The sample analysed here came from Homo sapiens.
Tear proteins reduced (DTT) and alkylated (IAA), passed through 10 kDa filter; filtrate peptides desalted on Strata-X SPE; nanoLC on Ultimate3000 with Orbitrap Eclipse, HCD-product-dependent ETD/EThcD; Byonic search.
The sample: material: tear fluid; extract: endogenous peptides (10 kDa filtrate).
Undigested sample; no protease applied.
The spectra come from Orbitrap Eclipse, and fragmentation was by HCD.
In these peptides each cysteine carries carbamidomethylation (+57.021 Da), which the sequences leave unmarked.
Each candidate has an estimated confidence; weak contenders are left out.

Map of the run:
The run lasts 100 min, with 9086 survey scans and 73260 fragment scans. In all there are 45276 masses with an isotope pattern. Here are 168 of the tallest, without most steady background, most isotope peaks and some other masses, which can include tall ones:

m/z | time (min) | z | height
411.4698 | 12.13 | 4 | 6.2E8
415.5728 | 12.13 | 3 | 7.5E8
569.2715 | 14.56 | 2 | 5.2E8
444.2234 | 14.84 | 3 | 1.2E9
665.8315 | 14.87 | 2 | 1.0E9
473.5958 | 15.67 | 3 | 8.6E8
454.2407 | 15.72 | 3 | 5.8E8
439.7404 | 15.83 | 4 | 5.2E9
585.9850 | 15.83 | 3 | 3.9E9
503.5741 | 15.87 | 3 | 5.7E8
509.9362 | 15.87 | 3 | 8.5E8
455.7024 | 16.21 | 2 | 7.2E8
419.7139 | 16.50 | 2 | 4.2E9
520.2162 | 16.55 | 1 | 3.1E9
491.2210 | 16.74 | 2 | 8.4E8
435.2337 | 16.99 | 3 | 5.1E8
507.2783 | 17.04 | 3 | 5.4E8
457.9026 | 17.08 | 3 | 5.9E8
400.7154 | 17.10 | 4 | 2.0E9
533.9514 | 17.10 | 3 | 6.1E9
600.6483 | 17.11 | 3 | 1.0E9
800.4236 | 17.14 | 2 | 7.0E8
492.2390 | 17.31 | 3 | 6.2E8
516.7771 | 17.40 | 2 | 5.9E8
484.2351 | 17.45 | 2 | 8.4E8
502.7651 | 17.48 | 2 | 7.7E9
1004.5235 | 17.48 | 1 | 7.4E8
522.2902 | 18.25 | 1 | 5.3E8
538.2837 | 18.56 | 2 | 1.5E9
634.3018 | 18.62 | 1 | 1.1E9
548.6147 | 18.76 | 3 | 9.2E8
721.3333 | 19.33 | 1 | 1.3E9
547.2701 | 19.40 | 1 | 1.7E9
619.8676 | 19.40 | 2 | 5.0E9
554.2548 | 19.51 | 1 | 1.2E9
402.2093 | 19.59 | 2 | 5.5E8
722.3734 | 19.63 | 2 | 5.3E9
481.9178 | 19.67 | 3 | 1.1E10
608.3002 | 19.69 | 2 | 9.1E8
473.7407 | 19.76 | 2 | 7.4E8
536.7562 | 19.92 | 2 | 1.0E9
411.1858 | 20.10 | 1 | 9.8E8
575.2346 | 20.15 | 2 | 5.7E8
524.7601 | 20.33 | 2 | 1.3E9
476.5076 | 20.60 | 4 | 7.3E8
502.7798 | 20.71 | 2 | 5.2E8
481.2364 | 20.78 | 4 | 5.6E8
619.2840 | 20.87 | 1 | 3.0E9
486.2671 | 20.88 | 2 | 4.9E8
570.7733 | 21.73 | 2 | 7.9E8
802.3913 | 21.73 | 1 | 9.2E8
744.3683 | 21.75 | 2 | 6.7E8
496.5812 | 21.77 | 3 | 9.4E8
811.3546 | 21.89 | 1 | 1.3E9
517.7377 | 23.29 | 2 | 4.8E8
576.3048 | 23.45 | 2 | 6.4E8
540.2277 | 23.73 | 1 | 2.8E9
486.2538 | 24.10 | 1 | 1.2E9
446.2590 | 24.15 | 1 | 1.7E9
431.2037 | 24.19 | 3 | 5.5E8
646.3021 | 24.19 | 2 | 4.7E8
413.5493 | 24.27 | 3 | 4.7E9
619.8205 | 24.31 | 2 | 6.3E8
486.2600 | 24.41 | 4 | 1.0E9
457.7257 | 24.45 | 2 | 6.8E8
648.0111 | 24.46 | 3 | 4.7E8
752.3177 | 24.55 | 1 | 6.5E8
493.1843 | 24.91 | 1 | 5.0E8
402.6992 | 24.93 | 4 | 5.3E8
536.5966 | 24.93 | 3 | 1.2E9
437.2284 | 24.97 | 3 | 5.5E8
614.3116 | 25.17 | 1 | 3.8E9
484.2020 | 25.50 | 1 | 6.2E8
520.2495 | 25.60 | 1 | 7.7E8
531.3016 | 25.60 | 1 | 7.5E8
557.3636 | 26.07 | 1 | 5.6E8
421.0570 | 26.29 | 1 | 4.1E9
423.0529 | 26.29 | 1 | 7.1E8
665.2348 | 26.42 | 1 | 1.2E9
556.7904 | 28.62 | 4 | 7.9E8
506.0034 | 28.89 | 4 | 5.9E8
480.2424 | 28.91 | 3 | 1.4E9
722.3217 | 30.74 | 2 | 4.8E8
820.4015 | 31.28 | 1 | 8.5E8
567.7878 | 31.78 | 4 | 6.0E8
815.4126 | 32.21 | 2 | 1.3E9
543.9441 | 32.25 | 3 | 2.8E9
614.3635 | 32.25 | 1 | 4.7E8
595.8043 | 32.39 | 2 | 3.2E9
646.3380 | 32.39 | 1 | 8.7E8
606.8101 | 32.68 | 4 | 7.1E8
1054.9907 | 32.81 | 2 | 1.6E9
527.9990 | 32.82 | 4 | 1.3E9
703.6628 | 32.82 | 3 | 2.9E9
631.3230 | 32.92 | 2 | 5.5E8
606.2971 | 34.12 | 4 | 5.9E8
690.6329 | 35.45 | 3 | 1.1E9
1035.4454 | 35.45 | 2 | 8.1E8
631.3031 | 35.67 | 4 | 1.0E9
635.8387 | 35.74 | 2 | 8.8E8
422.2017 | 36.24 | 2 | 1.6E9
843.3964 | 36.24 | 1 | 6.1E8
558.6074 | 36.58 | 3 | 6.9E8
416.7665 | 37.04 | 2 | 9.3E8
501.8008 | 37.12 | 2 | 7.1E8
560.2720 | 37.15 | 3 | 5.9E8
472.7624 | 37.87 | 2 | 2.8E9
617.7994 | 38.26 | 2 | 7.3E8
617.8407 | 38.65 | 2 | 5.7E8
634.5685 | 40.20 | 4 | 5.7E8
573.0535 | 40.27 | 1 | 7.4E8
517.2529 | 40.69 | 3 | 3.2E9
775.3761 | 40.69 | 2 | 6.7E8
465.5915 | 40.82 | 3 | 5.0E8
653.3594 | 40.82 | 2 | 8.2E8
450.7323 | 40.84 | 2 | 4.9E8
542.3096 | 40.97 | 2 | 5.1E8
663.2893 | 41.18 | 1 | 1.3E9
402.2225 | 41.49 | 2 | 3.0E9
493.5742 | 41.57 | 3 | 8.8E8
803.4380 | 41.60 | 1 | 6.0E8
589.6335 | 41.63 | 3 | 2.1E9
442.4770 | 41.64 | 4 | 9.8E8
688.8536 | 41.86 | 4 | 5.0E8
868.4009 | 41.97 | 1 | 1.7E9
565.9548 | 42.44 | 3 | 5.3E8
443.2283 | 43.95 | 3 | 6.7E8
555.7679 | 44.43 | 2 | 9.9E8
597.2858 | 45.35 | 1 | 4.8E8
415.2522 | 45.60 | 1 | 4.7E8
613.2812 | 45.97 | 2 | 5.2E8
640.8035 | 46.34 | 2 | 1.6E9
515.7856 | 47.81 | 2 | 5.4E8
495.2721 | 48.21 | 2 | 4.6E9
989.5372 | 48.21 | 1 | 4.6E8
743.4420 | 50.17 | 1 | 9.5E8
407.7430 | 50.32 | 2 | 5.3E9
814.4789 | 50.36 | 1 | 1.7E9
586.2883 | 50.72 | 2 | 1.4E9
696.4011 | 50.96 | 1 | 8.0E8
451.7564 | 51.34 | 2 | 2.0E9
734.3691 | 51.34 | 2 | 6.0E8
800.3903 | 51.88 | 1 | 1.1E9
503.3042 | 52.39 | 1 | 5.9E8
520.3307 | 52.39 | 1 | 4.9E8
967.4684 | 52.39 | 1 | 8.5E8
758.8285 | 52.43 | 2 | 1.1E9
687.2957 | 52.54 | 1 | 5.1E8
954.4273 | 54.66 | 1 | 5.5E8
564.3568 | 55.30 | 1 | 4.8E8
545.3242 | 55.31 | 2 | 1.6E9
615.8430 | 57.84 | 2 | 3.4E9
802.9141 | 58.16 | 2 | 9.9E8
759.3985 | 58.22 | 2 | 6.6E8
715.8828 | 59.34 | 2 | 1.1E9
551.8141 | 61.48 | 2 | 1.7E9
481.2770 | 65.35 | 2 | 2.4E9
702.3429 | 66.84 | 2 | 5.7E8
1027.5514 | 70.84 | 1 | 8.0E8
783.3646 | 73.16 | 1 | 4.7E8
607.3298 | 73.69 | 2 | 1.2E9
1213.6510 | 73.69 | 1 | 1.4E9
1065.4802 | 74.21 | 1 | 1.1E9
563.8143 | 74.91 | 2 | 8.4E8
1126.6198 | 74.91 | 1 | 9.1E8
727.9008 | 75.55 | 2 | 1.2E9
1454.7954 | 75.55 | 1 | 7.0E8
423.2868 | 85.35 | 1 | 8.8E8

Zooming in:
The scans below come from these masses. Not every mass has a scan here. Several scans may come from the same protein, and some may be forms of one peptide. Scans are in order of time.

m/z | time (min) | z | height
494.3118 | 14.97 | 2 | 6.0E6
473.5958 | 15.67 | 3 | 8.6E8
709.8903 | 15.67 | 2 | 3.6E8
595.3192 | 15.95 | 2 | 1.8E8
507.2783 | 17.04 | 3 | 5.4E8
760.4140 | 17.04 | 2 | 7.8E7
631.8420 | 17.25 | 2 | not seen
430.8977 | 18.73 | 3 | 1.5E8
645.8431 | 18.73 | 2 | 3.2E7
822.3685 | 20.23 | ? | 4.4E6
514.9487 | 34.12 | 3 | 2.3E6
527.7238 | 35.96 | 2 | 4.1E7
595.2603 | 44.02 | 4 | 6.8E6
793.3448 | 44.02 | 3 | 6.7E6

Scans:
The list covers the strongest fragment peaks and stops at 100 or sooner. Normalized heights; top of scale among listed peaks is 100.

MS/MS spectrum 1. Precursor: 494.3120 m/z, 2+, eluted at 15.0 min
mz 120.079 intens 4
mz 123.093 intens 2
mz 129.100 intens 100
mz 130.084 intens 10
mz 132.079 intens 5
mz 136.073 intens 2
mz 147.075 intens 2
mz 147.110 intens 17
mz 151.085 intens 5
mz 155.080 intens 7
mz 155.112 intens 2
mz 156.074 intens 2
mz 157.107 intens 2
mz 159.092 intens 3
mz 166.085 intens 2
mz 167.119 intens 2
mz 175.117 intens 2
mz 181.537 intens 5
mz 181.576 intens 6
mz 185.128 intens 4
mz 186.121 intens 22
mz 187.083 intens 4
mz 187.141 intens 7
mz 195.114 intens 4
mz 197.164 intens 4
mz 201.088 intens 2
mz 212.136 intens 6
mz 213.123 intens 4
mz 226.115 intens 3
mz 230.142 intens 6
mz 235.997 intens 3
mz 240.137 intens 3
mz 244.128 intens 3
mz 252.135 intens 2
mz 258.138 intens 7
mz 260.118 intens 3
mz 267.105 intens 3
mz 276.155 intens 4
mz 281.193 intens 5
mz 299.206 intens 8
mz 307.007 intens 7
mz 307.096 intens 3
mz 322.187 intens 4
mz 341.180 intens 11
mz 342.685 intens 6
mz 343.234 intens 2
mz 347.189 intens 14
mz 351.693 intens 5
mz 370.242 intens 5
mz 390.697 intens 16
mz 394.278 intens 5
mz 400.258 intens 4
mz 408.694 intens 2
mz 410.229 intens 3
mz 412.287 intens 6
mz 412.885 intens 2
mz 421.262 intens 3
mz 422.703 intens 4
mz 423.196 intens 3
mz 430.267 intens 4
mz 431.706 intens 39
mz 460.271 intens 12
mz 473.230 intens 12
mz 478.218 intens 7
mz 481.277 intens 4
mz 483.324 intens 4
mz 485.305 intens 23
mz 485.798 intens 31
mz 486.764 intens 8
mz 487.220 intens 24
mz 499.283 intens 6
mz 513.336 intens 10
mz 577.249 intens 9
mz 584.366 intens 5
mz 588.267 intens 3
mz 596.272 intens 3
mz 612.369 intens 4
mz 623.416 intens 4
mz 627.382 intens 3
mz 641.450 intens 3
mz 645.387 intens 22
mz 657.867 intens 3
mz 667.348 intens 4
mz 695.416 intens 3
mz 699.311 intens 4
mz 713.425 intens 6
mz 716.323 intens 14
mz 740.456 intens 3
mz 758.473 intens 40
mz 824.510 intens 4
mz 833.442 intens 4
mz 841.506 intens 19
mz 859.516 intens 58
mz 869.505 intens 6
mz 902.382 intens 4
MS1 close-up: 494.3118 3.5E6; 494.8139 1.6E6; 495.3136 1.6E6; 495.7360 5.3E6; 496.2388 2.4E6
Top candidate: KTLGKIAEK, confident, 99%
Source protein: Secretoglobin family 1D member 1 (SCGB1D1, O95968)
Fragment assignments:
- 129.100: y1-H2O
- 130.084: y1-NH3
- 147.110: y1
- 212.136: b2-H2O
- 213.123: b2-NH3
- 258.138: y2-H2O
- 276.155: y2
- 299.206: int LGK
- 343.234: b3
- 347.189: y3
- 370.242: int GKIA
- 400.258: b4
- 412.287: int LGKI
- 421.262: b8(2+)
- 430.267: y8(2+)
- 460.271: y4
- 485.305: precursor-H2O(2+)
- 485.798: precursor-NH3(2+)
- 623.416: b6-H2O
- 627.382: y6-H2O
- 645.387: y6
- 740.456: y7-H2O
- 758.473: y7
- 841.506: b8
- 859.516: y8

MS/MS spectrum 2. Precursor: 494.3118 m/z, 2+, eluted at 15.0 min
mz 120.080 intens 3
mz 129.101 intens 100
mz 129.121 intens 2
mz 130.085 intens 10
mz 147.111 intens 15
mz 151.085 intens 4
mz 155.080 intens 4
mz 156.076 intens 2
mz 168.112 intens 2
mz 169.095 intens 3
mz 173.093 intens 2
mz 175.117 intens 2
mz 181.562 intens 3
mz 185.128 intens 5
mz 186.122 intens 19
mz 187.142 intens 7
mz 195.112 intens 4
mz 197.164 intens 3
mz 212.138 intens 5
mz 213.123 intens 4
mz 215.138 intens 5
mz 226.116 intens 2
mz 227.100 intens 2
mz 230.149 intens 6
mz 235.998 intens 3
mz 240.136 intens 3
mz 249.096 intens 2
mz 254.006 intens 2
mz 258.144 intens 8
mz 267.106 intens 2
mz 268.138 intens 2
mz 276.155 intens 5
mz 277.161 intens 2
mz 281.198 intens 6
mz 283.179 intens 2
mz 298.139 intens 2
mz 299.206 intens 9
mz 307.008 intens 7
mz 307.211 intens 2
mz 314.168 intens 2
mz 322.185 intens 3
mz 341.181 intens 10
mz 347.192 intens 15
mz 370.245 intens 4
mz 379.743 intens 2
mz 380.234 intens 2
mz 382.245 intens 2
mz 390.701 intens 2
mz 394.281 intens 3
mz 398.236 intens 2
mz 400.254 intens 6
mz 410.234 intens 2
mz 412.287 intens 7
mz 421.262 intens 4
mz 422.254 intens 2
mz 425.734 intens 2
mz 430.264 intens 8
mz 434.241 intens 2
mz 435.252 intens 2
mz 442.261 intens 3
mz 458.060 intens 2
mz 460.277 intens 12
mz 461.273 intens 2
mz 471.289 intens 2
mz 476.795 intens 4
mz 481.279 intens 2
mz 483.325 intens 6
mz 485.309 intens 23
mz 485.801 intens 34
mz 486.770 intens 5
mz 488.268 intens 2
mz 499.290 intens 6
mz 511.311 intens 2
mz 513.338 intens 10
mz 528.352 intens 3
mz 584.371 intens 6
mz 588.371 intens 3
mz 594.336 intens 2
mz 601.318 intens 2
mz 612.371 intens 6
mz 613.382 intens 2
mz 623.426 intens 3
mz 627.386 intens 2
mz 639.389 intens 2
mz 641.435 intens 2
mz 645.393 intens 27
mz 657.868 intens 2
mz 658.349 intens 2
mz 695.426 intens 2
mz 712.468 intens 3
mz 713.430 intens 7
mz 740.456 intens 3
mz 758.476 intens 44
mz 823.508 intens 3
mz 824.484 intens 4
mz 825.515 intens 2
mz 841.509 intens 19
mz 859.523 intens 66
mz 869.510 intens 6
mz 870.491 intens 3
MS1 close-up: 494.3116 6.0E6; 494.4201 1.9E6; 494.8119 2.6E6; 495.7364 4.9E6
The same precursor as scan 1 and at about the same time. The peaks in common include that scan's y1, y2, y3, y4, y6, y7, y8 and y8(2+).
Top candidate: KTLGKIAEK, confident, 99%
Source protein: Secretoglobin family 1D member 1 (SCGB1D1, O95968)
Fragment assignments:
- 129.101: y1-H2O
- 130.085: y1-NH3
- 147.111: y1
- 185.128: int IA
- 186.122: int GK
- 187.142: int TL-CO
- 212.138: b2-H2O
- 213.123: b2-NH3
- 215.138: int TL
- 230.149: b2
- 258.144: y2-H2O
- 276.155: y2
- 299.206: int LGK
- 314.168: int IAE
- 347.192: y3
- 370.245: int GKIA
- 379.743: y7(2+)
- 382.245: b4-H2O
- 400.254: b4
- 412.287: int LGKI
- 421.262: b8(2+)
- 430.264: y8(2+)
- 442.261: y4-H2O
- 460.277: y4
- 485.309: precursor-H2O(2+)
- 485.801: precursor-NH3(2+)
- 528.352: b5
- 588.371: y5
- 623.426: b6-H2O
- 627.386: y6-H2O
- 641.435: b6
- 645.393: y6
- 712.468: b7
- 740.456: y7-H2O
- 758.476: y7
- 823.508: b8-H2O
- 824.484: b8-NH3
- 841.509: b8
- 859.523: y8

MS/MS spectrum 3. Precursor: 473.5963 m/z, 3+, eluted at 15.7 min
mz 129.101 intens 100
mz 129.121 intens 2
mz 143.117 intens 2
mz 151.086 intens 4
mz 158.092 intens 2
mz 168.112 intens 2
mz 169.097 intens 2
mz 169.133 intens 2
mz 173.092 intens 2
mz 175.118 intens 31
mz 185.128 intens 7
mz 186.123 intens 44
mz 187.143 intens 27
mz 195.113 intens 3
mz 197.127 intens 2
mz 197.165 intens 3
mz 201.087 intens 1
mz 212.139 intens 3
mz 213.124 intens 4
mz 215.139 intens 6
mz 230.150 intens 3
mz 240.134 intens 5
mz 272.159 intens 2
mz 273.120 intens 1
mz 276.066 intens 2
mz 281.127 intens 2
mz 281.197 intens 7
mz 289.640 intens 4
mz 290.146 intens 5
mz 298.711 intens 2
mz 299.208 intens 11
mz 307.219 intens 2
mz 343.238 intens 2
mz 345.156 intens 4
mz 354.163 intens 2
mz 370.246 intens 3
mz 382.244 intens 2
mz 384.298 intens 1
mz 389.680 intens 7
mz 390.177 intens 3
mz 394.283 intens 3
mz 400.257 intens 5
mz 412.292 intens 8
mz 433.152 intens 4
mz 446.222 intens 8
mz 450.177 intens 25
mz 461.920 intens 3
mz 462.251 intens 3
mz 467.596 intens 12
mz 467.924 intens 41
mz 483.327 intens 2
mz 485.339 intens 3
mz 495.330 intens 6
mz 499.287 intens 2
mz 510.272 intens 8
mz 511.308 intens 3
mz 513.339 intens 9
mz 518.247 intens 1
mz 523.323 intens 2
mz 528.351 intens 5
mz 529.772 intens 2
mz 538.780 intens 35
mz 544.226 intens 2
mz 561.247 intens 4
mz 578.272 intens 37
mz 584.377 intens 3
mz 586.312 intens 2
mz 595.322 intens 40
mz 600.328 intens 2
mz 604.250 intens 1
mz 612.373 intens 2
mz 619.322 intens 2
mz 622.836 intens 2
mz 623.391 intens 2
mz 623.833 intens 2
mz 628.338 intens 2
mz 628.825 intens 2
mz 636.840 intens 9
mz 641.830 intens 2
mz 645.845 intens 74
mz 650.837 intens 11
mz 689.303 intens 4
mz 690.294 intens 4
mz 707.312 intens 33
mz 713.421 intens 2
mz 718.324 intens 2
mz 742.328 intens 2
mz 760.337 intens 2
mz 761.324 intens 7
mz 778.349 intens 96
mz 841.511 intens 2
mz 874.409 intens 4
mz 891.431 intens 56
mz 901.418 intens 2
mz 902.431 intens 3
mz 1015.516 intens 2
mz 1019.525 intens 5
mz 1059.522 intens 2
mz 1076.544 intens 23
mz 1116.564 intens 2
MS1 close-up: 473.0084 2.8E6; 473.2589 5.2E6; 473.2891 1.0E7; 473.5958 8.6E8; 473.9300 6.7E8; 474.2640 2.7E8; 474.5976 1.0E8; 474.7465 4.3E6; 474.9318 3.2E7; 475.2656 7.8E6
Against scan 1, the neutral mass is about 431.16 Da heavier. The peaks in common include scan 1's b3, b4 and b8. Moved by the same mass: that scan's y1 to 578.272 (y4 here), y2 to 707.312 (y5 here), y3 to 778.349 (y6 here), y4 to 891.431 (y7 here), y6 to 1076.544 (y9 here).
Top candidate: KTLGKIAEKCDR, confident, 99%
Source protein: Secretoglobin family 1D member 1 (SCGB1D1, O95968)
Fragment assignments:
- 158.092: y1-NH3
- 173.092: int AE-CO
- 175.118: y1
- 185.128: int IA
- 186.123: int GK
- 187.143: int TL-CO
- 197.127: int TL-H2O
- 201.087: int AE
- 212.139: b2-H2O
- 213.124: b2-NH3
- 215.139: int TL
- 230.150: b2
- 272.159: int TLG
- 273.120: y2-NH3
- 276.066: int CD
- 281.127: y4-NH3(2+)
- 289.640: y4(2+)
- 290.146: y2
- 299.208: int LGK
- 343.238: b3
- 345.156: y5-H2O(2+)
- 354.163: y5(2+)
- 370.246: int GKIA
- 382.244: b4-H2O
- 389.680: y6(2+)
- 400.257: b4
- 412.292: int LGKI
- 433.152: y3-NH3
- 446.222: y7(2+)
- 450.177: y3
- 467.596: precursor-H2O(3+)
- 467.924: precursor-NH3(3+)
- 510.272: y8(2+)
- 528.351: b5
- 529.772: y9-H2O(2+)
- 538.780: y9(2+)
- 561.247: y4-NH3
- 578.272: y4
- 586.312: y10-H2O(2+)
- 595.322: y10(2+)
- 622.836: b11(2+)
- 636.840: y11-H2O(2+)
- 645.845: y11(2+)
- 689.303: y5-H2O
- 690.294: y5-NH3
- 707.312: y5
- 760.337: y6-H2O
- 761.324: y6-NH3
- 778.349: y6
- 841.511: b8
- 874.409: y7-NH3
- 891.431: y7
- 1019.525: y8
- 1059.522: y9-NH3
- 1076.544: y9

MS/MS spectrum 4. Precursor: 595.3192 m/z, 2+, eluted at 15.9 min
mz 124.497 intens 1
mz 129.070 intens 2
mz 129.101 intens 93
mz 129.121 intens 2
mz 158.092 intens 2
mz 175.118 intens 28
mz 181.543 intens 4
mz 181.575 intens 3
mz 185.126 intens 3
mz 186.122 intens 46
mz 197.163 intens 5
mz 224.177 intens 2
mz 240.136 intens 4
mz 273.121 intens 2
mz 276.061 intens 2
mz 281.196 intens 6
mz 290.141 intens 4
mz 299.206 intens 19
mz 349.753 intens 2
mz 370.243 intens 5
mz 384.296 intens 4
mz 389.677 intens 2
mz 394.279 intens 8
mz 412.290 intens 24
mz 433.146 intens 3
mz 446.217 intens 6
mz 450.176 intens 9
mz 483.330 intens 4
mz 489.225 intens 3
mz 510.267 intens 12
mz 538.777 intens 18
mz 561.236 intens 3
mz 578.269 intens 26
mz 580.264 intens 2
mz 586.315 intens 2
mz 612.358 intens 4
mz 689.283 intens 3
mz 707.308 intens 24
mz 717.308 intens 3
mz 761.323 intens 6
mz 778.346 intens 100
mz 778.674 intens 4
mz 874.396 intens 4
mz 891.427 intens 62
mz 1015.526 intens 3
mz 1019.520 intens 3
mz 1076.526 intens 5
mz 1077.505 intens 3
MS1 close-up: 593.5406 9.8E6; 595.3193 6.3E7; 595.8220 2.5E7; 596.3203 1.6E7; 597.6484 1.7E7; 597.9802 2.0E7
Compared with scan 3, this peptide measures about 229.14 Da lighter. The peaks in common include scan 3's y5, y6, y6(2+), y7, y7(2+), y8, y8(2+) and y9(2+). Shifted by that mass: that scan's b5 to 299.206 (b3 here), b8 to 612.358 (b6 here).
Top candidate: LGKIAEKCDR, confident, 99%
Source protein: Secretoglobin family 1D member 1 (SCGB1D1, O95968)
Fragment assignments:
- 158.092: y1-NH3
- 175.118: y1
- 185.126: int IA
- 186.122: int GK
- 273.121: y2-NH3
- 276.061: int CD
- 281.196: b3-H2O
- 290.141: y2
- 299.206: b3
- 370.243: int GKIA
- 384.296: a4
- 389.677: y6(2+)
- 394.279: b4-H2O
- 412.290: b4
- 433.146: y3-NH3
- 446.217: y7(2+)
- 450.176: y3
- 483.330: b5
- 510.267: y8(2+)
- 538.777: y9(2+)
- 561.236: y4-NH3
- 578.269: y4
- 586.315: precursor-H2O(2+)
- 612.358: b6
- 707.308: y5
- 761.323: y6-NH3
- 778.346: y6
- 874.396: y7-NH3
- 891.427: y7
- 1015.526: b9
- 1019.520: y8

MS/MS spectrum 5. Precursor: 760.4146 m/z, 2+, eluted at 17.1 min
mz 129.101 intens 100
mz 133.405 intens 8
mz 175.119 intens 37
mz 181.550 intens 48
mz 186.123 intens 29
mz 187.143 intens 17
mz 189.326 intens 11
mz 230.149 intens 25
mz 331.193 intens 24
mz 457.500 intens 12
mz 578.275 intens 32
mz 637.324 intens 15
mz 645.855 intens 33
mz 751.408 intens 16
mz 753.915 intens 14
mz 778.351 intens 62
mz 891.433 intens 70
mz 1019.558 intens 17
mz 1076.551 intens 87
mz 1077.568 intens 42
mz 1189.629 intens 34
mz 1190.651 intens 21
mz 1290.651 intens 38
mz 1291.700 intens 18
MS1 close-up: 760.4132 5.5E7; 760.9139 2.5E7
Relative to scan 3, this peptide measures about 101.05 Da heavier. The peaks in common include that scan's y1, y4, y6, y7, y9 and y11(2+). Moved by the same mass: scan 3's b2 to 331.193 (b3 here).
Top candidate: TKTLGKIAEKCDR, confident, 99%
Source protein: Secretoglobin family 1D member 1 (SCGB1D1, O95968)
Fragment assignments:
- 175.119: y1
- 186.123: int GK
- 230.149: b2
- 331.193: b3
- 578.275: y4
- 637.324: y11-NH3(2+)
- 645.855: y11(2+)
- 751.408: precursor-H2O(2+)
- 778.351: y6
- 891.433: y7
- 1076.551: y9
- 1189.629: y10

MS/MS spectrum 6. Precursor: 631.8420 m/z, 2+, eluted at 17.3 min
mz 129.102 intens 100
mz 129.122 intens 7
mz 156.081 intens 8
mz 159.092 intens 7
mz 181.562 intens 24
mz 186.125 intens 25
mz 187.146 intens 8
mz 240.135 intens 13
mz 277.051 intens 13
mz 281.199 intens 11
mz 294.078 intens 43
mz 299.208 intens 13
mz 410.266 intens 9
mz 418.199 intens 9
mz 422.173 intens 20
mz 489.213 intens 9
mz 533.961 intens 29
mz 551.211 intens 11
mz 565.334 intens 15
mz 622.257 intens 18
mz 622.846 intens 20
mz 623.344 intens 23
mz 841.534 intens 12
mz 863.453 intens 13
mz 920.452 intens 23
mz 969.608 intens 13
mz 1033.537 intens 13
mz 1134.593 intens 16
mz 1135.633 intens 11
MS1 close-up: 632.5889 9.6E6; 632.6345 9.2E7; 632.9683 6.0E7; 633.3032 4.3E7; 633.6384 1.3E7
Compared with scan 3, this peptide measures about 156.10 Da lighter. Shifted by that mass: scan 3's y3 to 294.078 (y2 here), y4 to 422.173 (y3 here), y5 to 551.211 (y4 here), y6 to 622.257 (y5 here), y9 to 920.452 (y8 here).
Top candidate: KTLGKIAEKCD, confident, 99%
Source protein: Secretoglobin family 1D member 1 (SCGB1D1, O95968)
Fragment assignments:
- 294.078: y2
- 299.208: int LGK
- 422.173: y3
- 489.213: int AEKC
- 551.211: y4
- 565.334: b10(2+)
- 622.257: y5
- 622.846: precursor-H2O(2+)
- 623.344: precursor-NH3(2+)
- 841.534: b8
- 920.452: y8
- 969.608: b9
- 1033.537: y9
- 1134.593: y10

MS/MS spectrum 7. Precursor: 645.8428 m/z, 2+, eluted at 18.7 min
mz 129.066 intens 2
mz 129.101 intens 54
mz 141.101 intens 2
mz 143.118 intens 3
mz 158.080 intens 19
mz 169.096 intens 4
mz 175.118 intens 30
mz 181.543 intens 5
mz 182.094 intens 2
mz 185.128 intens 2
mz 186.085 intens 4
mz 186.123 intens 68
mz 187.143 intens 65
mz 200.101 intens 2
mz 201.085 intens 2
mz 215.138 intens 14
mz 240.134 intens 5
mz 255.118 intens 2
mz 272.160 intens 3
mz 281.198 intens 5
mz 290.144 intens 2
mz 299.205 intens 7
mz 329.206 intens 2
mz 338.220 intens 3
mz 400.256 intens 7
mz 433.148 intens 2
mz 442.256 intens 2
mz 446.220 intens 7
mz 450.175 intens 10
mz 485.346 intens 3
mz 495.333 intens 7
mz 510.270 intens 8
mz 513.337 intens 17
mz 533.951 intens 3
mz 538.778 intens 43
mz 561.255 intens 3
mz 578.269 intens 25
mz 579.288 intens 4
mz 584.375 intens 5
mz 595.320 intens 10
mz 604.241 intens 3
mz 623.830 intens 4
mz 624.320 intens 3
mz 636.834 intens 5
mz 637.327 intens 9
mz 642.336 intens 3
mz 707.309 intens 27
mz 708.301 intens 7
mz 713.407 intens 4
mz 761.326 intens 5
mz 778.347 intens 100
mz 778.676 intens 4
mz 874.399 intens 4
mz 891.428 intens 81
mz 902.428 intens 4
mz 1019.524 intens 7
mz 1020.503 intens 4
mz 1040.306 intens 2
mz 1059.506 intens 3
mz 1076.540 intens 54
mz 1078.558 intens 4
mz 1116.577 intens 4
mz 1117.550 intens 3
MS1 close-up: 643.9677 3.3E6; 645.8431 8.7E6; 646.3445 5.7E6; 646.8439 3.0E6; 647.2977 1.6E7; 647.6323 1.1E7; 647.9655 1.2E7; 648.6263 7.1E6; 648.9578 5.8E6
Compared with scan 4, this peptide measures about 101.05 Da heavier. Shared peaks include that scan's y4, y5, y6, y7, y7(2+), y8, y8(2+) and y9(2+). Moved by the same mass: that scan's b3 to 400.256 (b4 here), b4 to 513.337 (b5 here), b5 to 584.375 (b6 here), b6 to 713.407 (b7 here), b9 to 1116.577 (b10 here).
Top candidate: TLGKIAEKCDR, confident, 99%
Source protein: Secretoglobin family 1D member 1 (SCGB1D1, O95968)
Fragment assignments:
- 175.118: y1
- 185.128: int IA
- 186.123: int GK
- 187.143: a2
- 201.085: int AE
- 215.138: b2
- 272.160: b3
- 290.144: y2
- 299.205: int LGK
- 400.256: b4
- 433.148: y3-NH3
- 446.220: y7(2+)
- 450.175: y3
- 485.346: a5
- 495.333: b5-H2O
- 510.270: y8(2+)
- 513.337: b5
- 538.778: y9(2+)
- 578.269: y4
- 584.375: b6
- 595.320: y10(2+)
- 636.834: precursor-H2O(2+)
- 637.327: precursor-NH3(2+)
- 707.309: y5
- 713.407: b7
- 761.326: y6-NH3
- 778.347: y6
- 874.399: y7-NH3
- 891.428: y7
- 1019.524: y8
- 1076.540: y9
- 1116.577: b10

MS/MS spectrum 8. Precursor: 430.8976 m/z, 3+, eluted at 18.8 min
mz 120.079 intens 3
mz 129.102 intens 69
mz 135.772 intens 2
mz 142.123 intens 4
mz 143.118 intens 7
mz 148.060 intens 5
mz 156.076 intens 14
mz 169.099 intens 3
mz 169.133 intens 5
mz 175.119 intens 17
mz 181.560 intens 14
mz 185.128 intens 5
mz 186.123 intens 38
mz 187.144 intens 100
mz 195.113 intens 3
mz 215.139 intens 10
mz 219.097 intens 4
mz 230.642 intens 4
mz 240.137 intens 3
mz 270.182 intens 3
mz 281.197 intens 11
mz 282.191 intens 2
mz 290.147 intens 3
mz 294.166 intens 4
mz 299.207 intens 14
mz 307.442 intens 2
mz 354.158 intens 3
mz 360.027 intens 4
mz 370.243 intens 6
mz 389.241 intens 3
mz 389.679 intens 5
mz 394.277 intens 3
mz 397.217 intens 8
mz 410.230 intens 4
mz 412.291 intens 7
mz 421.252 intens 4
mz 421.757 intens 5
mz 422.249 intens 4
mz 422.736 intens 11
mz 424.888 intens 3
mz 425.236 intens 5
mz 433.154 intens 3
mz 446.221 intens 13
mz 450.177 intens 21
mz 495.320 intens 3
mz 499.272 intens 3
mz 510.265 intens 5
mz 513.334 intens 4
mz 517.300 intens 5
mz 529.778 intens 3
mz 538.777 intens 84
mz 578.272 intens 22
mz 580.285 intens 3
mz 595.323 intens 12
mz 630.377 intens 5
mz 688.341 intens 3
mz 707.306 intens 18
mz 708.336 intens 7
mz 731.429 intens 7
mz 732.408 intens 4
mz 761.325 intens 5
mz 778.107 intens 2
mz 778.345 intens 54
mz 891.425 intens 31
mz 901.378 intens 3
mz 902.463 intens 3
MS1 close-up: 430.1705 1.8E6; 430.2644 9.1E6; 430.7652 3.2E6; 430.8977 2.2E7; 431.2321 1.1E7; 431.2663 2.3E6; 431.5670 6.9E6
Same neutral mass as scan 7, at another charge and at about the same time. Recurring here: scan 7's y4, y5, y6, y7, y7(2+), y8(2+), y9(2+) and y10(2+).
Top candidate: TLGKIAEKCDR, confident, 99%
Source protein: Secretoglobin family 1D member 1 (SCGB1D1, O95968)
Fragment assignments:
- 175.119: y1
- 185.128: int IA
- 186.123: int GK
- 187.144: a2
- 215.139: b2
- 290.147: y2
- 299.207: int LGK
- 354.158: y5(2+)
- 370.243: int GKIA
- 389.679: y6(2+)
- 397.217: y10(3+)
- 412.291: int LGKI
- 424.888: precursor-H2O(3+)
- 433.154: y3-NH3
- 446.221: y7(2+)
- 450.177: y3
- 495.320: b5-H2O
- 510.265: y8(2+)
- 513.334: b5
- 529.778: y9-H2O(2+)
- 538.777: y9(2+)
- 578.272: y4
- 595.323: y10(2+)
- 707.306: y5
- 761.325: y6-NH3
- 778.345: y6
- 891.425: y7

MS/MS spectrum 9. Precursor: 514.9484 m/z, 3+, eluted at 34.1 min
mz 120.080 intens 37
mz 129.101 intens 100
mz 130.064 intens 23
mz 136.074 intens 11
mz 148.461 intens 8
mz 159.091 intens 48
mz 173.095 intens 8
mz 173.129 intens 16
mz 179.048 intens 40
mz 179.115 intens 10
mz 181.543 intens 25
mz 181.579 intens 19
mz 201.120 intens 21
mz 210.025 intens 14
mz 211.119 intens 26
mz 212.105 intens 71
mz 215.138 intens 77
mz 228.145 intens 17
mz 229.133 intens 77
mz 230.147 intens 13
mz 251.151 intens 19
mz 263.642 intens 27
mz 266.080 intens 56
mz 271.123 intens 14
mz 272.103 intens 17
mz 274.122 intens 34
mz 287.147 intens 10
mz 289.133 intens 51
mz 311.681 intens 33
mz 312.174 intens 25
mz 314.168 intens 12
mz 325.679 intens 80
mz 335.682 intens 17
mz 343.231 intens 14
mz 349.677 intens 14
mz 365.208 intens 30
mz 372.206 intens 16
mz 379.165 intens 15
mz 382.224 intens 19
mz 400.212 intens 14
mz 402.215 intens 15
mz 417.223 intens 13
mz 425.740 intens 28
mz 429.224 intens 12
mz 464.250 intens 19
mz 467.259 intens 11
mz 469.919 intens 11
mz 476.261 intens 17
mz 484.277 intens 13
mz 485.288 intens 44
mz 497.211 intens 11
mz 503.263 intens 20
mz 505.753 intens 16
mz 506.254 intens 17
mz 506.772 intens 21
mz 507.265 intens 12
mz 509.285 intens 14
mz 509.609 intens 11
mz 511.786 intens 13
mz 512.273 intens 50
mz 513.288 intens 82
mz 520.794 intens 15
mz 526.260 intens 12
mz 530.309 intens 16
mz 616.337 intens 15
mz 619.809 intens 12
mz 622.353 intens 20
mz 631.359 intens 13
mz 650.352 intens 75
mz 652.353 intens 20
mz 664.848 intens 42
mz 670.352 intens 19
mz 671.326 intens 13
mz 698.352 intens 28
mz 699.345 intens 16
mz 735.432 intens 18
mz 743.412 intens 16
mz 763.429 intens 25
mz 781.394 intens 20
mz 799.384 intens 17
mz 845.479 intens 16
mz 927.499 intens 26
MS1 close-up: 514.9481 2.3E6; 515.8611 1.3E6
Top candidate: ARHFWTKICKPV, confident, 99%
Source protein: Dickkopf-related protein 2 (DKK2, Q9UBU2) (or a close relative)
Fragment assignments:
- 120.080: imm(F)
- 159.091: imm(W)
- 211.119: b2-NH3
- 215.138: y2
- 228.145: b2
- 343.231: y3
- 349.677: b5(2+)
- 365.208: b3
- 402.215: int KIC
- 464.250: b7(2+)
- 484.277: a4
- 503.263: y4
- 509.285: precursor-NH3(3+)
- 511.786: b8-H2O(2+)
- 512.273: b4
- 520.794: b8(2+)
- 530.309: int KICK
- 616.337: y5
- 664.848: b10(2+)
- 670.352: a5
- 698.352: b5
- 781.394: b6-H2O
- 799.384: b6
- 845.479: y7
- 927.499: b7

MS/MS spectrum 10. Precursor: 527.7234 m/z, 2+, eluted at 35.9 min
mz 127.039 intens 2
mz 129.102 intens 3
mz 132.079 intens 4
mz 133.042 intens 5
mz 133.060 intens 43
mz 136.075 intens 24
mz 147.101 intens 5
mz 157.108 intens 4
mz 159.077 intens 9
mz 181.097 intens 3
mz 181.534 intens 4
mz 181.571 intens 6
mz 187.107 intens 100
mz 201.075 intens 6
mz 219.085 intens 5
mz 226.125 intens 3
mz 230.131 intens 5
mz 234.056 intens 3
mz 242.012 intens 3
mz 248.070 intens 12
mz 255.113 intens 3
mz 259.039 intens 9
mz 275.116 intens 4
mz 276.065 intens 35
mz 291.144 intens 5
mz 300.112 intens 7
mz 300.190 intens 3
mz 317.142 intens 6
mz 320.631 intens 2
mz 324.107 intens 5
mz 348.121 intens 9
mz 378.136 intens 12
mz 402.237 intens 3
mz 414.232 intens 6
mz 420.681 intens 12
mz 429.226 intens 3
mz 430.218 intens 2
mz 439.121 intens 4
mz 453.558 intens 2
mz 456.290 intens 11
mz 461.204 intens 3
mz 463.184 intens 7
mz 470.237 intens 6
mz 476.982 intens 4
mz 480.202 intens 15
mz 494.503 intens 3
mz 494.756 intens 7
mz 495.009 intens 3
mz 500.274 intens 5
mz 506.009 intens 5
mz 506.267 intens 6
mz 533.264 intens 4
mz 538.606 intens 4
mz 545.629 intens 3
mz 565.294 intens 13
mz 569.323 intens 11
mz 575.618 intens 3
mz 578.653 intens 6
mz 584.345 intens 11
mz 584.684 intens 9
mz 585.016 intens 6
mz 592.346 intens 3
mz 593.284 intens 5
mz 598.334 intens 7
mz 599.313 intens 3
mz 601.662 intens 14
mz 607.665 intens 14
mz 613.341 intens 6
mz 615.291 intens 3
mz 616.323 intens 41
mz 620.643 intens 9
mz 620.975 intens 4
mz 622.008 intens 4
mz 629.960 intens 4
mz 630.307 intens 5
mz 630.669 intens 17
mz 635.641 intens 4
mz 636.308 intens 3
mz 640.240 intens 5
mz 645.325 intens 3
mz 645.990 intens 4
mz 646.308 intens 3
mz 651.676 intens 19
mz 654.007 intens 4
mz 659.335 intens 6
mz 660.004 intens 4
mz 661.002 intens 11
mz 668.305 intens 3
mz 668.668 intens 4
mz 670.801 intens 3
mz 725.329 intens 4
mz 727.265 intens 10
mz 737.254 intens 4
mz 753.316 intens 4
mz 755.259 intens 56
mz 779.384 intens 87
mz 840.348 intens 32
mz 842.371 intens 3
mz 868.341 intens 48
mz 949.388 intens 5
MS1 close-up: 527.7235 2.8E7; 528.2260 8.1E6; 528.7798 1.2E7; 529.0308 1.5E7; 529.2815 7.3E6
Top candidate: DCYCRIPA, confident, 99%
Source protein: Neutrophil defensin 3 (DEFA3, P59666)
Fragment assignments:
- 133.042: imm(C(cam))
- 136.075: imm(Y)
- 187.107: y2
- 248.070: a2
- 276.065: b2
- 300.190: y3
- 378.136: b5(2+)
- 439.121: b3
- 456.290: y4
- 480.202: int YCR
- 593.284: int YCRI
- 616.323: y5
- 727.265: a5
- 737.254: b5-H2O
- 755.259: b5
- 779.384: y6
- 840.348: a6
- 868.341: b6

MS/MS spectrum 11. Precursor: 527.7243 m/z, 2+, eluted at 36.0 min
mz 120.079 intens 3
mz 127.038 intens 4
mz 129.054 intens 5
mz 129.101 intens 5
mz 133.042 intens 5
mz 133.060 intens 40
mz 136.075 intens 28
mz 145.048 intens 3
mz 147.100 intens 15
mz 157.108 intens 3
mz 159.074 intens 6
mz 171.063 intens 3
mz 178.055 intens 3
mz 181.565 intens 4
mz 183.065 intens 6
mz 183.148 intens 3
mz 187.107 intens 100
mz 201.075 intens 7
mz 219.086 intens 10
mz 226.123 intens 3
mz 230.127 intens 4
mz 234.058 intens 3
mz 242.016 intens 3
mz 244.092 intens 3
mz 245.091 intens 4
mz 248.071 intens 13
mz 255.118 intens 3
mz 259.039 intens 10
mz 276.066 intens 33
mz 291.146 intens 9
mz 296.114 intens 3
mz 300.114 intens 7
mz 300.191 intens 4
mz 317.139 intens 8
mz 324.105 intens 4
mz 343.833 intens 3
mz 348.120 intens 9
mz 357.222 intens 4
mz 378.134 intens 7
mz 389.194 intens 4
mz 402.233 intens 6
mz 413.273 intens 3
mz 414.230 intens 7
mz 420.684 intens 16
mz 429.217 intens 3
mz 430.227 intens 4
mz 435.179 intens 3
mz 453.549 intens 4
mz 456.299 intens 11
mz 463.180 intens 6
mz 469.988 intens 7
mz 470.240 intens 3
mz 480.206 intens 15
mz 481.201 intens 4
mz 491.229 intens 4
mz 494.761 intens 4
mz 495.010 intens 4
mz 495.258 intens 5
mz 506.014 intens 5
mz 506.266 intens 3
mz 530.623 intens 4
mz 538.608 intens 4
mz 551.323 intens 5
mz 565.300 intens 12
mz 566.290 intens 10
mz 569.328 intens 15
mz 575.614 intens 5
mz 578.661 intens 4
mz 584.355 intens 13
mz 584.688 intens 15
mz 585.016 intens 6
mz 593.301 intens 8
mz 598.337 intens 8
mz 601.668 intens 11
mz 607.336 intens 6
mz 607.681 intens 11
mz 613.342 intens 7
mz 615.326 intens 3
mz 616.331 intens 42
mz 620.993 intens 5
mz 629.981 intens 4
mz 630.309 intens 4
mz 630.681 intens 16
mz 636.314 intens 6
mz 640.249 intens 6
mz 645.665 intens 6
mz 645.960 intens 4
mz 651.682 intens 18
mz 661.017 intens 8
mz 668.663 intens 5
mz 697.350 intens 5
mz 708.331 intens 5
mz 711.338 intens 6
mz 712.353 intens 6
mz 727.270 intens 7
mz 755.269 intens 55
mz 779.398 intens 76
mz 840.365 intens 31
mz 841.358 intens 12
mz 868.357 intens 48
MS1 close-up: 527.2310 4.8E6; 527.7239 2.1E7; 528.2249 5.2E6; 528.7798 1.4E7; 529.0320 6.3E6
Same precursor as scan 10 and at about the same time. The peaks in common include that scan's b5, b5(2+), b6, y2, y3, y4, y5 and y6.
Top candidate: DCYCRIPA, confident, 99%
Source protein: Neutrophil defensin 3 (DEFA3, P59666)
Fragment assignments:
- 136.075: imm(Y)
- 187.107: y2
- 248.071: a2
- 276.066: b2
- 300.191: y3
- 324.105: int CY
- 378.134: b5(2+)
- 430.227: int CRI
- 456.299: y4
- 480.206: int YCR
- 616.331: y5
- 727.270: a5
- 755.269: b5
- 779.398: y6
- 868.357: b6

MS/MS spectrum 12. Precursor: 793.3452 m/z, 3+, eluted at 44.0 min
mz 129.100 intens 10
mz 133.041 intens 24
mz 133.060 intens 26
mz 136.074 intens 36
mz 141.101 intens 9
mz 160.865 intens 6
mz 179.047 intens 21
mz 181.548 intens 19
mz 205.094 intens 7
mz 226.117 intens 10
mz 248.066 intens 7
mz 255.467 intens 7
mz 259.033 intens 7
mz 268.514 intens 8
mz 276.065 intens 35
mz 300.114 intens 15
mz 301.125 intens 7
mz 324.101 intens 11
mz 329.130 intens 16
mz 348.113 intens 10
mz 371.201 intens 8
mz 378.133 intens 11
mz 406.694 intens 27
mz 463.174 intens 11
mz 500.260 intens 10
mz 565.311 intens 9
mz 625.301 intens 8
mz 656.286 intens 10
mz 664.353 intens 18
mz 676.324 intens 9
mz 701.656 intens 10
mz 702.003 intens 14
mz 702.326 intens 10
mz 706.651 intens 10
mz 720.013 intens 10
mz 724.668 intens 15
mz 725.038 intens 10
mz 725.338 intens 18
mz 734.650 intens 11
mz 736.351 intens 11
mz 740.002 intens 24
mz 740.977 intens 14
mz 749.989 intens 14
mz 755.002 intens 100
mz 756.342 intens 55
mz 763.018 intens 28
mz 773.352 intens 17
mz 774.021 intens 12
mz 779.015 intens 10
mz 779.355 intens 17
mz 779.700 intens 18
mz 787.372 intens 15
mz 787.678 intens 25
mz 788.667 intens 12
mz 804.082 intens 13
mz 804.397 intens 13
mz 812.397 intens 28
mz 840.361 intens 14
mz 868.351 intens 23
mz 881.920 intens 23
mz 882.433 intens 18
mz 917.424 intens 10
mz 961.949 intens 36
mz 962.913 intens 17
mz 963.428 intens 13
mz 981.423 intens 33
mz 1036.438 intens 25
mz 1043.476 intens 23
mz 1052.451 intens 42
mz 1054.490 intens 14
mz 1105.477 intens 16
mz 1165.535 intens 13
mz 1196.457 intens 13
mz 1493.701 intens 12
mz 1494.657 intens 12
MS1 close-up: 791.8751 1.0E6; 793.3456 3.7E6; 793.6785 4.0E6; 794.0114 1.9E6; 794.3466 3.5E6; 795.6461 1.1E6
Against scan 11, the neutral mass is about 1323.58 Da heavier. The peaks in common include that scan's b2, b5(2+) and b6.
Top candidate: DCYCRIPACIAGERRYGTC, fairly confident, 90%
Source protein: Neutrophil defensin 3 (DEFA3, P59666)
Fragment assignments:
- 136.074: imm(Y)
- 179.047: y1
- 248.066: a2
- 276.065: b2
- 329.130: int PAC
- 378.133: b5(2+)
- 406.694: y6(2+)
- 656.286: y5
- 701.656: y17(3+)
- 755.002: y18(3+)
- 787.678: precursor-NH3(3+)
- 812.397: y6
- 868.351: b6
- 881.920: y15-NH3(2+)
- 961.949: y16-NH3(2+)
- 981.423: y8-NH3
- 1036.438: b8
- 1043.476: y17-NH3(2+)
- 1052.451: y9-NH3
- 1165.535: y10-NH3
- 1196.457: b9

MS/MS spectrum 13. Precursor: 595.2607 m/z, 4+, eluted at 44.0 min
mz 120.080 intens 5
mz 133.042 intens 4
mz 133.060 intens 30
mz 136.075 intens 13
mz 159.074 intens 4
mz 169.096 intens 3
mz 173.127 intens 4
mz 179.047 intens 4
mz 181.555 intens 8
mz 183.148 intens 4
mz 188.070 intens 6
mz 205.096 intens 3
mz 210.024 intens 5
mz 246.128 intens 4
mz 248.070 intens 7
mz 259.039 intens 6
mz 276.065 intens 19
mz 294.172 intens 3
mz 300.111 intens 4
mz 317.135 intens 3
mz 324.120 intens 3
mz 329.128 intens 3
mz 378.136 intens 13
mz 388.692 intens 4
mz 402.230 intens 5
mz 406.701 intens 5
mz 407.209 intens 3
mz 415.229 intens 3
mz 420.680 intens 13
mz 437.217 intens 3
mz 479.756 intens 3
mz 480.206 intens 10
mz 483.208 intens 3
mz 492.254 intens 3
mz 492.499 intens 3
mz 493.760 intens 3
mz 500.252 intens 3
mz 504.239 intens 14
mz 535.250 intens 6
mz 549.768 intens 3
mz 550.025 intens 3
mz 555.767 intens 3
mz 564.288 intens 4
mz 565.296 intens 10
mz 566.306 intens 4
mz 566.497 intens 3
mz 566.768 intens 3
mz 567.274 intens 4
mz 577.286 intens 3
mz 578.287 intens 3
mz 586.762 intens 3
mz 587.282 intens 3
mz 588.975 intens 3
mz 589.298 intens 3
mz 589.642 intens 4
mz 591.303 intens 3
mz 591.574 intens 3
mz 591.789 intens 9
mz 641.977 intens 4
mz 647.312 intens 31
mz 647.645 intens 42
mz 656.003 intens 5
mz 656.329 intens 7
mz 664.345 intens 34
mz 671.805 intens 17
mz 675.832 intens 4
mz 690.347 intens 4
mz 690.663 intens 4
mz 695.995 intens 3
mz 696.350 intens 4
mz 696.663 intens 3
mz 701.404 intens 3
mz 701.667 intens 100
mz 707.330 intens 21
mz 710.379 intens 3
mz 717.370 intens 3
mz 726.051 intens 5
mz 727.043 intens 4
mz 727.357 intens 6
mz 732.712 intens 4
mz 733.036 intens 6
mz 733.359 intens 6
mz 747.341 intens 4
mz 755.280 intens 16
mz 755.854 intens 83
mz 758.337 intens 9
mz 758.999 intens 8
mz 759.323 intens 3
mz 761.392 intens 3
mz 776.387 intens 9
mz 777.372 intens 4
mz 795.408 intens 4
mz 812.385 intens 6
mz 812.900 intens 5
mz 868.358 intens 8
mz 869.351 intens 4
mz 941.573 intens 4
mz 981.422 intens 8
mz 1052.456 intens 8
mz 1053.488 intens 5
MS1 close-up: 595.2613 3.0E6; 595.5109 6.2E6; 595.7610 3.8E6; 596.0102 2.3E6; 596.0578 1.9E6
Same neutral mass as scan 12, at another charge and at about the same time. The peaks in common include scan 12's b2, b5(2+), b6, y1, y6, y6(2+) and y17(3+).
Top candidate: DCYCRIPACIAGERRYGTC, confident, 99%
Source protein: Neutrophil defensin 3 (DEFA3, P59666)
Fragment assignments:
- 133.042: imm(C(cam))
- 136.075: imm(Y)
- 179.047: y1
- 248.070: a2
- 276.065: b2
- 329.128: int PAC
- 378.136: b5(2+)
- 406.701: y6(2+)
- 480.206: int YCR
- 483.208: b7(2+)
- 504.239: y13(3+)
- 535.250: y9(2+)
- 591.789: y10(2+)
- 647.312: y16(3+)
- 647.645: y16(3+) isotope
- 671.805: y11(2+)
- 701.667: y17(3+)
- 707.330: y12(2+)
- 747.341: y13-NH3(2+)
- 755.280: b5
- 755.854: y13(2+)
- 812.385: y6
- 868.358: b6
- 981.422: y8-NH3
- 1052.456: y9-NH3

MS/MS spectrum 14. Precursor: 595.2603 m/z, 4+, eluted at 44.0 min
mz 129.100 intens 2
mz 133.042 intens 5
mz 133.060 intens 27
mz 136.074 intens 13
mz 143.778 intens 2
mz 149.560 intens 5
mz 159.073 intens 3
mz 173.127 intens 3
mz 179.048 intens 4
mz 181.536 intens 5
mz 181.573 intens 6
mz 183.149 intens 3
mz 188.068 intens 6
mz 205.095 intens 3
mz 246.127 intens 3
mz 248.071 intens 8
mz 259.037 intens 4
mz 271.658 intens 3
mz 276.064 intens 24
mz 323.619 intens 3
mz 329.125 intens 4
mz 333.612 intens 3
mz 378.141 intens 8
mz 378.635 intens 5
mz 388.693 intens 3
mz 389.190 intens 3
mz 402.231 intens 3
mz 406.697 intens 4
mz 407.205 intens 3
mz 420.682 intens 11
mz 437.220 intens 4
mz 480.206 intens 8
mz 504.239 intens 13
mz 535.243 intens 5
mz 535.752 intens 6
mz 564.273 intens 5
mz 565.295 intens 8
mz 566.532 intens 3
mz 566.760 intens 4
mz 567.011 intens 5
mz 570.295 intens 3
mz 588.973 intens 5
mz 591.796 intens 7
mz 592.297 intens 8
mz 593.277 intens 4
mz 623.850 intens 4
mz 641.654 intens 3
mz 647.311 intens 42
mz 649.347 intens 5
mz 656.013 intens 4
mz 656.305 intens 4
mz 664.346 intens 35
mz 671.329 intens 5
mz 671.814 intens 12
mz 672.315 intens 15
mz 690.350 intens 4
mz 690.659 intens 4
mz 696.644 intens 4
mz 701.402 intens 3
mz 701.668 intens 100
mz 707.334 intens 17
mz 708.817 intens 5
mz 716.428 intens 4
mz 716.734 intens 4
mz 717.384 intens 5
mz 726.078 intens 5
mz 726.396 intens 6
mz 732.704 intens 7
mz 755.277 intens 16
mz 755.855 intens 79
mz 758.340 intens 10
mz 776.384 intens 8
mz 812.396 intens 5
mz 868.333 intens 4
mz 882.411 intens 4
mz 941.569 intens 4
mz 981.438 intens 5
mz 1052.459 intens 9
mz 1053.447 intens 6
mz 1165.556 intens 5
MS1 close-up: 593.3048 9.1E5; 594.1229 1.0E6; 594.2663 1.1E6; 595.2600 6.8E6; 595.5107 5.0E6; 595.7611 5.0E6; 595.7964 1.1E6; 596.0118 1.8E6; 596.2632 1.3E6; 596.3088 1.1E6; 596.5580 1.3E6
Same precursor as scan 13 and at about the same time. The peaks in common include that scan's y9(2+), y10(2+), y11(2+), y12(2+), y13(2+), y13(3+), y16(3+) and y17(3+).
Top candidate: DCYCRIPACIAGERRYGTC, confident, 99%
Source protein: Neutrophil defensin 3 (DEFA3, P59666)
Fragment assignments:
- 136.074: imm(Y)
- 179.048: y1
- 248.071: a2
- 276.064: b2
- 378.141: b5(2+)
- 406.697: y6(2+)
- 480.206: int YCR
- 504.239: y13(3+)
- 535.243: y9(2+)
- 591.796: y10(2+)
- 592.297: y10(2+) isotope
- 647.311: y16(3+)
- 671.814: y11(2+)
- 672.315: y11(2+) isotope
- 701.668: y17(3+)
- 707.334: y12(2+)
- 755.277: b5
- 755.855: y13(2+)
- 812.396: y6
- 868.333: b6
- 981.438: y8-NH3
- 1052.459: y9-NH3
- 1165.556: y10-NH3

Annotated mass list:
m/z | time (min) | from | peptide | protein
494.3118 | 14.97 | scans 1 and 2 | KTLGKIAEK | SCGB1D1
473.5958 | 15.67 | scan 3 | KTLGKIAEKCDR | SCGB1D1
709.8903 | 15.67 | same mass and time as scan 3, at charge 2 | KTLGKIAEKCDR | SCGB1D1
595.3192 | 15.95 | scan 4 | LGKIAEKCDR | SCGB1D1
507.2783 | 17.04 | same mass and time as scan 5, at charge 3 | TKTLGKIAEKCDR | SCGB1D1
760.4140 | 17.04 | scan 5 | TKTLGKIAEKCDR | SCGB1D1
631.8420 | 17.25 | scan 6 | KTLGKIAEKCD | SCGB1D1
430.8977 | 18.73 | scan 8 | TLGKIAEKCDR | SCGB1D1
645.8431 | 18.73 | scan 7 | TLGKIAEKCDR | SCGB1D1
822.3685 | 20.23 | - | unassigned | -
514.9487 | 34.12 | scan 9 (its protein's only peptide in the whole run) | ARHFWTKICKPV | DKK2 (or a close relative) (rests on one peptide)
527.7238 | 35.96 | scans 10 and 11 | DCYCRIPA | DEFA3
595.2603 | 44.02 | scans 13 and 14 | DCYCRIPACIAGERRYGTC | DEFA3
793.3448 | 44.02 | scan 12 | DCYCRIPACIAGERRYGTC | DEFA3

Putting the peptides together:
- Scans 1, 2, 3, 4, 5, 6, 7 and 8: 6 peptides of Secretoglobin family 1D member 1 (SCGB1D1, O95968). These scans cover residues 78-90 of its 90 residues.
- Scans 10, 11, 12, 13 and 14: 2 peptides of Neutrophil defensin 3 (DEFA3, P59666). These scans cover residues 65-83 of its 94 residues.